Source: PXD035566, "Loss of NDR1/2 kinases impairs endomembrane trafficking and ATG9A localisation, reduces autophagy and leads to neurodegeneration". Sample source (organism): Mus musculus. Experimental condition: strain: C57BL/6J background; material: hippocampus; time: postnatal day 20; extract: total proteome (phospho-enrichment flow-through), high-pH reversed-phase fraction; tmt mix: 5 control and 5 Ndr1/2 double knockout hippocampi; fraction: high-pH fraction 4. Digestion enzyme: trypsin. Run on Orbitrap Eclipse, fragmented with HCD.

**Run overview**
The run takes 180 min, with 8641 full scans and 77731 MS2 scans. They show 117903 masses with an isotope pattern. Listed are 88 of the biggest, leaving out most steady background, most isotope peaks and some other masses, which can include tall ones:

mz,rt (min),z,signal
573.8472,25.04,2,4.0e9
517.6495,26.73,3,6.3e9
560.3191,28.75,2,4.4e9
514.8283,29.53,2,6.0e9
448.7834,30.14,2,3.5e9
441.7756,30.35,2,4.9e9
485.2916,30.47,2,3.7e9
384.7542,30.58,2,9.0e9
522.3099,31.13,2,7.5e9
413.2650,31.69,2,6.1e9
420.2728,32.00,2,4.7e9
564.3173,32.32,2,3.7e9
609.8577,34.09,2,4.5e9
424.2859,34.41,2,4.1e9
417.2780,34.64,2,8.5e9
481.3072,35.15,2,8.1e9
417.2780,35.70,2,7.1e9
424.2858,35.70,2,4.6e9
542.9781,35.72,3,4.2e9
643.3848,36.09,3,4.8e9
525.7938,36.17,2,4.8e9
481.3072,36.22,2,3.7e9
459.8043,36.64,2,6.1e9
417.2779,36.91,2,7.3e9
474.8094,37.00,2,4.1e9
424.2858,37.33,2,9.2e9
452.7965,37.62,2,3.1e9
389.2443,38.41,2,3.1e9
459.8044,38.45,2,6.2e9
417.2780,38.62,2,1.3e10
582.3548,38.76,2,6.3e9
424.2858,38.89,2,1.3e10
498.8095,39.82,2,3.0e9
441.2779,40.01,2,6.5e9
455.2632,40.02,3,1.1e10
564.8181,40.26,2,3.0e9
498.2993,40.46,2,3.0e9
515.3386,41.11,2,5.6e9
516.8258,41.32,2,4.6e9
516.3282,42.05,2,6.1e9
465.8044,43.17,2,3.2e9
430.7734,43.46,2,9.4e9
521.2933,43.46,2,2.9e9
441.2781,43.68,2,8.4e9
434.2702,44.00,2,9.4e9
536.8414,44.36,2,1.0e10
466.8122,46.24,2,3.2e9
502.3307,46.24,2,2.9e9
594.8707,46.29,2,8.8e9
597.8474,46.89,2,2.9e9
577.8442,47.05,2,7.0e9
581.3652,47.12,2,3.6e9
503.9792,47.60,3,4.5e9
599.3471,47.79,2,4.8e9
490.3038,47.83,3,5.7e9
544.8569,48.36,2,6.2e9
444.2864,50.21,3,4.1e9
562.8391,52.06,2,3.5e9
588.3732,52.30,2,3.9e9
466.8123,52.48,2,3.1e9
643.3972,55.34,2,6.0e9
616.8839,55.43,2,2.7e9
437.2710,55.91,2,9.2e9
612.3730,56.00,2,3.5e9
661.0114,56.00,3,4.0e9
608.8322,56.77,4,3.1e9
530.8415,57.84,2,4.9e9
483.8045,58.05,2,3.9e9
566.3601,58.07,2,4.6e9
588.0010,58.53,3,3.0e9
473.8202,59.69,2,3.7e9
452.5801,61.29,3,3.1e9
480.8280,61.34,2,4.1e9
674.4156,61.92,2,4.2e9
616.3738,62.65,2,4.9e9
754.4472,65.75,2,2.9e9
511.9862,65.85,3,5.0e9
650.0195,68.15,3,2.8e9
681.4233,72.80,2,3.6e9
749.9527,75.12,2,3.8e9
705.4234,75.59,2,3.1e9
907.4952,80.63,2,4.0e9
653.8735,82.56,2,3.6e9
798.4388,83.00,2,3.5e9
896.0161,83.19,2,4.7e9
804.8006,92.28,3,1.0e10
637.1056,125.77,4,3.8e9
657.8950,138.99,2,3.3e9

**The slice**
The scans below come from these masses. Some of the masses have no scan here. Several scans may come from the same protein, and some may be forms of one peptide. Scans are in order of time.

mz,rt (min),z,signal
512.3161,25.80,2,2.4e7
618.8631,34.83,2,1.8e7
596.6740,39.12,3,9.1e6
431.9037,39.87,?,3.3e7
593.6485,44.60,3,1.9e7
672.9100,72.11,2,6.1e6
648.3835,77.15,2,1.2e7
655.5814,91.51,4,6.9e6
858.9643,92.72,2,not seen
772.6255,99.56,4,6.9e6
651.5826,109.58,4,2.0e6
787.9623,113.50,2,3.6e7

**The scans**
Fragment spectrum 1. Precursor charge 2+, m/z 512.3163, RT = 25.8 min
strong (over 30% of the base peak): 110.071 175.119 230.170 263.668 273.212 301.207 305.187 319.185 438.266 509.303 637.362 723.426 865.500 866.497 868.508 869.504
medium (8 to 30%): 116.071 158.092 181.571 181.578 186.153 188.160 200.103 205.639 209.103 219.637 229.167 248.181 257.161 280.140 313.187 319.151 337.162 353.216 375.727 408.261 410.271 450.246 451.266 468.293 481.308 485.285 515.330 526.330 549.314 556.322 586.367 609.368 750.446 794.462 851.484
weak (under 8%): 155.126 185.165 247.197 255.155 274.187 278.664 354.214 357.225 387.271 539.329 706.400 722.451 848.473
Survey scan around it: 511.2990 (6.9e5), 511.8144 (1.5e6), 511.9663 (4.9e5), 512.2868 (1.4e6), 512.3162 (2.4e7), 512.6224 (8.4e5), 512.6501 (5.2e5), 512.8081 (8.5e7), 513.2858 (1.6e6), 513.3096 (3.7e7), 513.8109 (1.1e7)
Possible identities:
#1 (tmt)-AHAQLVR - 99%
Peak assignments:
- 175.119: y(1)
- 274.187: y(2)
- 387.271: y(3)
- 515.330: y(4)
- 586.367: y(5)
- 723.426: y(6)
- 301.207: b(1)
- 438.266: b(2)
- 509.303: b(3)
- 637.362: b(4)
- 319.185: b(4)(2+)
- 750.446: b(5)
- 375.727: b(5)(2+)
- 158.092: y(1)-NH3
- 257.161: y(2)-NH3
- 706.400: y(6)-NH3
- 273.212: a(1)
- 410.271: a(2)
- 481.308: a(3)
- 609.368: a(4)
- 722.451: a(5)
- 200.103: AQ internal
- 209.103: HA internal
- 313.187: AQL internal
- 337.162: HAQ internal
- 450.246: HAQL internal
- 110.071: Imm-H
- 230.170: whole tag

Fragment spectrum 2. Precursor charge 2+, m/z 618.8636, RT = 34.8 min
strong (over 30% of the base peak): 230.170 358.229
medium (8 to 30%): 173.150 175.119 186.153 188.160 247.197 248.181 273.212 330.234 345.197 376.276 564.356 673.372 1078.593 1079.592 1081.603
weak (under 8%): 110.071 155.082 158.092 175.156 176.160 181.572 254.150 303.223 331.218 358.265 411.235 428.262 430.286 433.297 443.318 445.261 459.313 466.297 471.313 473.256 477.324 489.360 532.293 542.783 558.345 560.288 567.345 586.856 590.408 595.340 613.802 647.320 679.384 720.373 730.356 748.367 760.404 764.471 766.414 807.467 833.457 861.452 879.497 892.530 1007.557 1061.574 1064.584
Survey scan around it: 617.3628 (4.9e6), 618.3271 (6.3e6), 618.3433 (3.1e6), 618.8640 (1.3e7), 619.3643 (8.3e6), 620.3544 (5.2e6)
Possible identities:
#1 (tmt)-QISDSTK(tmt) - 50%
#2 (tmt)-QLSDSTK(tmt) - 50%
I/L variants: identical fragment masses.
Peak assignments for the leading candidate:
- 376.276: y(1)
- 477.324: y(2)
- 564.356: y(3)
- 679.384: y(4)
- 766.414: y(5)
- 879.497: y(6)
- 358.229: b(1)
- 471.313: b(2)
- 558.345: b(3)
- 673.372: b(4)
- 760.404: b(5)
- 861.452: b(6)
- 358.265: y(1)-H2O
- 459.313: y(2)-H2O
- 330.234: a(1)
- 443.318: a(2)
- 833.457: a(6)
- 230.170: whole tag

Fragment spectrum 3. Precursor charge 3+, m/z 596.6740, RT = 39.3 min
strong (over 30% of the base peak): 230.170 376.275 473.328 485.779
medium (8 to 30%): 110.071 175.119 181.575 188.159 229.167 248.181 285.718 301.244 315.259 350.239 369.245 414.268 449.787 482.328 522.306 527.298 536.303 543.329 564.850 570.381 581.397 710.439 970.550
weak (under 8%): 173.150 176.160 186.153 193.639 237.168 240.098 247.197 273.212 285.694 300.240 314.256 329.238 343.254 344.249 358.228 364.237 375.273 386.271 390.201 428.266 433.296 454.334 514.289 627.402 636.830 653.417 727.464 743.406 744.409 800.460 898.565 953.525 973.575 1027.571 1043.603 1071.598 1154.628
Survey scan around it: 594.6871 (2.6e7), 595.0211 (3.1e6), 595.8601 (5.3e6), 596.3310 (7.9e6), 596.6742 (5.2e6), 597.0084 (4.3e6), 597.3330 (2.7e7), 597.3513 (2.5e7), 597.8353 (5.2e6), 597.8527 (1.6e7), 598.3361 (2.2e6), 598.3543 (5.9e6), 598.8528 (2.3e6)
Possible identities:
#1 (tmt)-RIVEQDTM(ox)PPK(tmt) - 99%
Peak assignments:
- 376.275: y(1)
- 473.328: y(2)
- 237.168: y(2)(2+)
- 570.381: y(3)
- 285.694: y(3)(2+)
- 386.271: b(1)
- 193.639: b(1)(2+)
- 727.464: b(4)
- 364.237: b(4)(2+)
- 428.266: b(5)(2+)
- 970.550: b(6)
- 485.779: b(6)(2+)
- 1071.598: b(7)
- 536.303: b(7)(2+)
- 653.417: y(4)-CH4SO
- 800.460: y(5)-H2O
- 482.328: b(2)-NH3
- 581.397: b(3)-NH3
- 710.439: b(4)-NH3
- 953.525: b(6)-NH3
- 527.298: b(7)-H2O(2+)
- 1154.628: b(8)-CH4SO
- 1043.603: a(7)
- 230.170: whole tag

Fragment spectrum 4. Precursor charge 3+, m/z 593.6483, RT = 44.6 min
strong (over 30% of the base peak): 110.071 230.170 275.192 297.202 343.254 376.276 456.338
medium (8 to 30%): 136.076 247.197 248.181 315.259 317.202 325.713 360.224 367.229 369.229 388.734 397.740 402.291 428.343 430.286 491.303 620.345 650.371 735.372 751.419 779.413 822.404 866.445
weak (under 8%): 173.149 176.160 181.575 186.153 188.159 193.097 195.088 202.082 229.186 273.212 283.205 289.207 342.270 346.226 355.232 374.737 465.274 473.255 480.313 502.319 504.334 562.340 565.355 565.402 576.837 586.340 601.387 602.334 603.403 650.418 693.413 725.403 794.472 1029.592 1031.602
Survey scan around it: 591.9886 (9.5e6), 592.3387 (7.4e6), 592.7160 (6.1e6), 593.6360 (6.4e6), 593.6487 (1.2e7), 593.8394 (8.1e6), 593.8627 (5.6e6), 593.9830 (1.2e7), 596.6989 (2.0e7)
Possible identities:
#1 (tmt)-IIHGSGYSDEDK(tmt) - 99%
Peak assignments:
- 376.276: y(1)
- 491.303: y(2)
- 620.345: y(3)
- 735.372: y(4)
- 822.404: y(5)
- 343.254: b(1)
- 456.338: b(2)
- 297.202: b(3)(2+)
- 650.418: b(4)
- 325.713: b(4)(2+)
- 369.229: b(5)(2+)
- 794.472: b(6)
- 397.740: b(6)(2+)
- 602.334: y(3)-H2O
- 360.224: b(5)-H2O(2+)
- 388.734: b(6)-H2O(2+)
- 315.259: a(1)
- 428.343: a(2)
- 565.402: a(3)
- 195.088: HG internal
- 202.082: GSG internal
- 110.071: Imm-H
- 136.076: Imm-Y
- 230.170: whole tag

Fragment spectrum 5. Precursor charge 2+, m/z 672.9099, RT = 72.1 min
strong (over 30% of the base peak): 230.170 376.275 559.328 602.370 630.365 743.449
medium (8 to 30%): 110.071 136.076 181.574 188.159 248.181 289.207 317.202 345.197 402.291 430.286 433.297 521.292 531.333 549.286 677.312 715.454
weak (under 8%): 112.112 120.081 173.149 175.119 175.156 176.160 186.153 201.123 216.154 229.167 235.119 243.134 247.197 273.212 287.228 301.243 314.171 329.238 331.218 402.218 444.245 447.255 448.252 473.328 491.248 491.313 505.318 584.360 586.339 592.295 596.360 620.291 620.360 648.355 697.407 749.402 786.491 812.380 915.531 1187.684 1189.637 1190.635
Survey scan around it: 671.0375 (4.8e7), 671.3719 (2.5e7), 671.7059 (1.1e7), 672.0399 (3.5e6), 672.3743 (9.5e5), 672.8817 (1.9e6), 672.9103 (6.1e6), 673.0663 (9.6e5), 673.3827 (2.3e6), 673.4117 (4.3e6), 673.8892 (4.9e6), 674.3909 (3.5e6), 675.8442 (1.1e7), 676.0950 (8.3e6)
Possible identities:
#1 (tmt)-SLEAIPEK(tmt) - 99%
Peak assignments:
- 376.275: y(1)
- 505.318: y(2)
- 602.370: y(3)
- 715.454: y(4)
- 786.491: y(5)
- 915.531: y(6)
- 317.202: b(1)
- 430.286: b(2)
- 559.328: b(3)
- 630.365: b(4)
- 743.449: b(5)
- 584.360: y(3)-H2O
- 289.207: a(1)
- 402.291: a(2)
- 531.333: a(3)
- 243.134: LE internal
- 314.171: LEA internal
- 230.170: whole tag

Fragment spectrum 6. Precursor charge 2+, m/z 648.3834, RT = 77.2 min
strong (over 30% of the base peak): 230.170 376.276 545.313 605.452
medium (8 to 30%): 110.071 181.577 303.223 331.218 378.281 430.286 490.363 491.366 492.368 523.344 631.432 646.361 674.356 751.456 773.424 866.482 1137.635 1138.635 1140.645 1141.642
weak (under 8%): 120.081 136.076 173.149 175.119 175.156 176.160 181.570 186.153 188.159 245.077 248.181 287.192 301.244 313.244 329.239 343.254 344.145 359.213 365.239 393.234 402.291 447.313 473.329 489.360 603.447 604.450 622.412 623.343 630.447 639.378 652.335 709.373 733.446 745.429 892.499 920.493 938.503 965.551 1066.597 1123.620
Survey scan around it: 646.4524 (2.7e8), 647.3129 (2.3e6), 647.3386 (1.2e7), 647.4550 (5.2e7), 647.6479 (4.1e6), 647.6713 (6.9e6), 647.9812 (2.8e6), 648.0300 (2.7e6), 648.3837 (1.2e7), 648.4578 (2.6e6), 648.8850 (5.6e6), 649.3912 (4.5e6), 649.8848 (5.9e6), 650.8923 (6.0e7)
Possible identities:
#1 (tmt)-TVDEVFK(tmt) - 99%
Peak assignments:
- 376.276: y(1)
- 523.344: y(2)
- 622.412: y(3)
- 751.456: y(4)
- 866.482: y(5)
- 965.551: y(6)
- 331.218: b(1)
- 430.286: b(2)
- 545.313: b(3)
- 674.356: b(4)
- 773.424: b(5)
- 920.493: b(6)
- 733.446: y(4)-H2O
- 303.223: a(1)
- 402.291: a(2)
- 646.361: a(4)
- 745.429: a(5)
- 892.499: a(6)
- 639.378: parent-H2O(2+)
- 344.145: VDE internal
- 120.081: Imm-F
- 230.170: whole tag

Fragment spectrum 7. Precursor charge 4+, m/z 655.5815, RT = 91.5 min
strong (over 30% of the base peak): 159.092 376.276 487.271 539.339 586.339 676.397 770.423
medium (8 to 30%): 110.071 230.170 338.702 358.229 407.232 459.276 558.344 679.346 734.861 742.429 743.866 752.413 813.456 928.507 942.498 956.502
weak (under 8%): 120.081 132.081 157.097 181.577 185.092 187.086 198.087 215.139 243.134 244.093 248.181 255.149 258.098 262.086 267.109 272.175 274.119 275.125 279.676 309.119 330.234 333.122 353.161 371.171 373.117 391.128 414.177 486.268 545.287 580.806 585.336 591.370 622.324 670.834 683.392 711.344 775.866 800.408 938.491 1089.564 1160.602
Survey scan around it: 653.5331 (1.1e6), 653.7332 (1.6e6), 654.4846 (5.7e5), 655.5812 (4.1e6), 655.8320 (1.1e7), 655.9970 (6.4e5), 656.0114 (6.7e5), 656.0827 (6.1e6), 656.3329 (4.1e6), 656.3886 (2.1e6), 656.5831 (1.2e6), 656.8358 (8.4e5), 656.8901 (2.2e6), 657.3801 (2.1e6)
Possible identities:
#1 (tmt)-QEVPSWLENM(ox)AFEHHYK(tmt) - 99%
Peak assignments:
- 376.276: y(1)
- 539.339: y(2)
- 676.397: y(3)
- 338.702: y(3)(2+)
- 813.456: y(4)
- 407.232: y(4)(2+)
- 942.498: y(5)
- 1089.564: y(6)
- 545.287: y(6)(2+)
- 1160.602: y(7)
- 580.806: y(7)(2+)
- 711.344: y(9)(2+)
- 775.866: y(10)(2+)
- 358.229: b(1)
- 487.271: b(2)
- 586.339: b(3)
- 683.392: b(4)
- 770.423: b(5)
- 956.502: b(6)
- 679.346: y(9)-CH4SO(2+)
- 743.866: y(10)-CH4SO(2+)
- 752.413: b(5)-H2O
- 938.491: b(6)-H2O
- 330.234: a(1)
- 459.276: a(2)
- 558.344: a(3)
- 742.429: a(5)
- 928.507: a(6)
- 157.097: PS-CO internal
- 185.092: PS internal
- 215.139: LE-CO internal
- 243.134: LE internal
- 244.093: EN internal
- 262.086: NM(ox) internal
- 267.109: EH internal
- 274.119: SW internal
- 275.125: HH internal
- 333.122: NM(ox)A internal
- 353.161: PSW-H2O internal
- 371.171: PSW internal
- 373.117: ENM(ox)-H2O internal
- 391.128: ENM(ox) internal
- 414.177: FEH internal
- 110.071: Imm-H
- 120.081: Imm-F
- 159.092: Imm-W
- 230.170: whole tag

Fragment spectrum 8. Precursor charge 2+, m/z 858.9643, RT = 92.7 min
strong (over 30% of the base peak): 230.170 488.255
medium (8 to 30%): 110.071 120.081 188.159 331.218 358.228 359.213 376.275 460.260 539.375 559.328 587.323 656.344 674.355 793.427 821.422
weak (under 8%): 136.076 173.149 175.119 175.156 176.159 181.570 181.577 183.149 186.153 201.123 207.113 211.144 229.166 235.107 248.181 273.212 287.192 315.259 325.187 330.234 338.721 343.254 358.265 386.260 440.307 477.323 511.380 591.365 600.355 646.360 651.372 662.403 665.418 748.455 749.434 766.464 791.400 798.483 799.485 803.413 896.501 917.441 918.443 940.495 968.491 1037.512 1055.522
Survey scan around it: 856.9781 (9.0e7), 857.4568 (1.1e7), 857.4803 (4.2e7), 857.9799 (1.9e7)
Possible identities:
#1 (tmt)-EEVSFFSANTK(tmt) - 99%
Peak assignments:
- 376.275: y(1)
- 477.323: y(2)
- 591.365: y(3)
- 662.403: y(4)
- 749.434: y(5)
- 896.501: y(6)
- 359.213: b(1)
- 488.255: b(2)
- 587.323: b(3)
- 674.355: b(4)
- 821.422: b(5)
- 968.491: b(6)
- 1055.522: b(7)
- 358.265: y(1)-H2O
- 656.344: b(4)-H2O
- 803.413: b(5)-H2O
- 1037.512: b(7)-H2O
- 331.218: a(1)
- 460.260: a(2)
- 559.328: a(3)
- 646.360: a(4)
- 793.427: a(5)
- 940.495: a(6)
- 207.113: SF-CO internal
- 235.107: SF internal
- 120.081: Imm-F
- 230.170: whole tag

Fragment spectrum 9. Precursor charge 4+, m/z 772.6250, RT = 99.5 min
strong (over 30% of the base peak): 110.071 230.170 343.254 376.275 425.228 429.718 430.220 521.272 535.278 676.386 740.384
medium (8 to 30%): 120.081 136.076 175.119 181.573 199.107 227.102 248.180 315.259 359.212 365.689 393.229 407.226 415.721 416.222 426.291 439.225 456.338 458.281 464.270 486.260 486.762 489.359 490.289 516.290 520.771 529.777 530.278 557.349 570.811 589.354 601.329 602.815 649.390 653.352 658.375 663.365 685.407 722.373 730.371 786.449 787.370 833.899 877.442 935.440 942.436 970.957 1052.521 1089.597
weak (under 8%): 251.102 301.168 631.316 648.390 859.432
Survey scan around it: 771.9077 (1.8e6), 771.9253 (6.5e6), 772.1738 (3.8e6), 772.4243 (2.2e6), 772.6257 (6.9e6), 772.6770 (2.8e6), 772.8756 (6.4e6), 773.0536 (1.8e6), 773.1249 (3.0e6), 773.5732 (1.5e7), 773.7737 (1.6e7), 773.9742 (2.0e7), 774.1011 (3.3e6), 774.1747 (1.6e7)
Possible identities:
#1 (tmt)-IM(ox)YSHLVDYFPEYDGPQRDAQAAR - 99%
Peak assignments:
- 175.119: y(1)
- 516.290: y(5)
- 631.316: y(6)
- 535.278: y(10)(2+)
- 787.370: y(14)(2+)
- 942.436: y(16)(2+)
- 343.254: b(1)
- 490.289: b(2)
- 653.352: b(3)
- 740.384: b(4)
- 877.442: b(5)
- 439.225: b(5)(2+)
- 1089.597: b(7)
- 602.815: b(8)(2+)
- 1052.521: y(10)-NH3
- 426.291: b(2)-CH4SO
- 589.354: b(3)-CH4SO
- 676.386: b(4)-CH4SO
- 722.373: b(4)-H2O
- 859.432: b(5)-H2O
- 430.220: b(5)-H2O(2+)
- 486.762: b(6)-H2O(2+)
- 315.259: a(1)
- 199.107: PE-CO internal
- 227.102: PE internal
- 251.102: YS internal
- 110.071: Imm-H
- 120.081: Imm-F
- 136.076: Imm-Y
- 230.170: whole tag

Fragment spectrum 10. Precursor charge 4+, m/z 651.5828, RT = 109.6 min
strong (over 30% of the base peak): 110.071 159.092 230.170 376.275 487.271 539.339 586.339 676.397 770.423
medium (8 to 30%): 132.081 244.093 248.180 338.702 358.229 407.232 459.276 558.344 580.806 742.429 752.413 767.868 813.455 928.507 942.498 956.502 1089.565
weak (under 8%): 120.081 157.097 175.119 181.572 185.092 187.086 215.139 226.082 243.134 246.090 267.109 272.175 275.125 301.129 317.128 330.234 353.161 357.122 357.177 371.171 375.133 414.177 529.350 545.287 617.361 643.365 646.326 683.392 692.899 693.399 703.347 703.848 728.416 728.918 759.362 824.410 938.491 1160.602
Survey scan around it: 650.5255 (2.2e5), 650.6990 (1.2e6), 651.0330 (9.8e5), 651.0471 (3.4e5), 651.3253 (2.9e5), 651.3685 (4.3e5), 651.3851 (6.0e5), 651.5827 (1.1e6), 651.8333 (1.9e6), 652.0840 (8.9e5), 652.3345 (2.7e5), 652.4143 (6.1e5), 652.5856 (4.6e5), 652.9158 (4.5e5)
Relative to scan 7, this peptide measures about 15.99 Da lighter. Shared peaks include that scan's y(3)(2+), y(4), y(4)(2+), y(5), y(6), y(6)(2+), y(7) and y(7)(2+). Shifted by that mass, divided by the ion's charge: scan 7's y(9)(2+) to 703.347, y(10)(2+) to 767.868.
Possible identities:
#1 (tmt)-QEVPSWLENMAFEHHYK(tmt) - 99%
Peak assignments:
- 376.275: y(1)
- 539.339: y(2)
- 676.397: y(3)
- 338.702: y(3)(2+)
- 813.455: y(4)
- 407.232: y(4)(2+)
- 942.498: y(5)
- 1089.565: y(6)
- 545.287: y(6)(2+)
- 1160.602: y(7)
- 580.806: y(7)(2+)
- 646.326: y(8)(2+)
- 703.347: y(9)(2+)
- 767.868: y(10)(2+)
- 824.410: y(11)(2+)
- 358.229: b(1)
- 487.271: b(2)
- 586.339: b(3)
- 683.392: b(4)
- 770.423: b(5)
- 956.502: b(6)
- 759.362: y(10)-NH3(2+)
- 752.413: b(5)-H2O
- 938.491: b(6)-H2O
- 330.234: a(1)
- 459.276: a(2)
- 558.344: a(3)
- 742.429: a(5)
- 928.507: a(6)
- 157.097: PS-CO internal
- 185.092: PS internal
- 215.139: LE-CO internal
- 226.082: EN-H2O internal
- 243.134: LE internal
- 244.093: EN internal
- 246.090: NM internal
- 267.109: EH internal
- 275.125: HH internal
- 301.129: HY internal
- 317.128: NMA internal
- 353.161: PSW-H2O internal
- 357.122: ENM-H2O internal
- 357.177: LEN internal
- 371.171: PSW internal
- 375.133: ENM internal
- 414.177: FEH internal
- 110.071: Imm-H
- 120.081: Imm-F
- 159.092: Imm-W
- 230.170: whole tag
- 703.848: y(9)(2+) iso1

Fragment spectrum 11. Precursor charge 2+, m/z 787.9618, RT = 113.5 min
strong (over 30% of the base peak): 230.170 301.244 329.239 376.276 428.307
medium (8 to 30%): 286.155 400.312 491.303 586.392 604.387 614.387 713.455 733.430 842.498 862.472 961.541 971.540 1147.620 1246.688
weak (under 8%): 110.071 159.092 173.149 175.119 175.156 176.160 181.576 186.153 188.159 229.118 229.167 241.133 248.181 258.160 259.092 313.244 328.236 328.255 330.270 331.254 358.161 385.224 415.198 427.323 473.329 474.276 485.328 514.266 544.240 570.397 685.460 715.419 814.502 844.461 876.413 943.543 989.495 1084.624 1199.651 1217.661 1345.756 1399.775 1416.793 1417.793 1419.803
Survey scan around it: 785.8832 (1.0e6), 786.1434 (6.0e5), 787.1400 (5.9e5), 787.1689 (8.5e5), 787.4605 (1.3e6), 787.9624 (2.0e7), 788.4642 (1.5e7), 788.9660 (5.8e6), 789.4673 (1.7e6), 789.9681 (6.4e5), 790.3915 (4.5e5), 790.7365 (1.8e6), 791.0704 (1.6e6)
Possible identities:
#1 (tmt)-VVWVEEIDK(tmt) - 60%
#2 (tmt)-VVWVEELDK(tmt) - 35%
I/L variants: identical fragment masses.
Peak assignments for the leading candidate:
- 376.276: y(1)
- 491.303: y(2)
- 604.387: y(3)
- 733.430: y(4)
- 862.472: y(5)
- 961.541: y(6)
- 1147.620: y(7)
- 1246.688: y(8)
- 329.239: b(1)
- 428.307: b(2)
- 614.387: b(3)
- 713.455: b(4)
- 842.498: b(5)
- 971.540: b(6)
- 1084.624: b(7)
- 1199.651: b(8)
- 474.276: y(2)-NH3
- 715.419: y(4)-H2O
- 844.461: y(5)-H2O
- 301.244: a(1)
- 400.312: a(2)
- 586.392: a(3)
- 685.460: a(4)
- 814.502: a(5)
- 943.543: a(6)
- 229.118: VE internal
- 258.160: VW-CO internal
- 259.092: EE internal
- 286.155: VW internal
- 358.161: VEE internal
- 385.224: VWV internal
- 415.198: WVE internal
- 514.266: VWVE internal
- 544.240: WVEE internal
- 159.092: Imm-W
- 230.170: whole tag

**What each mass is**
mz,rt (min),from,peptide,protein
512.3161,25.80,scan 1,(tmt)-AHAQLVR,Gnaq
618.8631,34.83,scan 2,(tmt)-QISDSTK(tmt) (I or L uncertain),Gnaq (or a close relative)
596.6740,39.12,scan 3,(tmt)-RIVEQDTM(ox)PPK(tmt),Ddx3x (or a close relative)
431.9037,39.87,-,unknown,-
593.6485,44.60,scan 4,(tmt)-IIHGSGYSDEDK(tmt),Gnaq
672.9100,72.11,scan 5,(tmt)-SLEAIPEK(tmt),Plcl2
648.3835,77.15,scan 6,(tmt)-TVDEVFK(tmt),Plcl2
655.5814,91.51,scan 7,(tmt)-QEVPSWLENM(ox)AFEHHYK(tmt),Ddx3x (or a close relative)
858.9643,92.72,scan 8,(tmt)-EEVSFFSANTK(tmt),Plcl2
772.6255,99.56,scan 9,(tmt)-IM(ox)YSHLVDYFPEYDGPQRDAQAAR,Gnaq
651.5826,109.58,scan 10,(tmt)-QEVPSWLENMAFEHHYK(tmt),Ddx3x (or a close relative)
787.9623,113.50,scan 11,(tmt)-VVWVEEIDK(tmt) (I or L uncertain),Ddx3x (or a close relative)

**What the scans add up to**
- Scans 1, 2, 4 and 9: 4 peptides of Guanine nucleotide-binding protein G(q) subunit alpha (Gnaq, P21279). These scans cover residues 61-72, 108-114, 152-158 and 283-306 of its 359 residues. 1 of the peptides could also come from a close relative.
- Scans 3, 7, 10 and 11: 3 peptides of ATP-dependent RNA helicase DDX3X (Ddx3x, Q62167). These scans cover residues 363-373, 419-427 and 565-581 of its 662 residues. Each could also come from a close relative.
- Scans 5, 6 and 8: 3 peptides of Inactive phospholipase C-like protein 2 (Plcl2, Q8K394). These scans cover residues 736-746, 916-922 and 1114-1121 of its 1128 residues.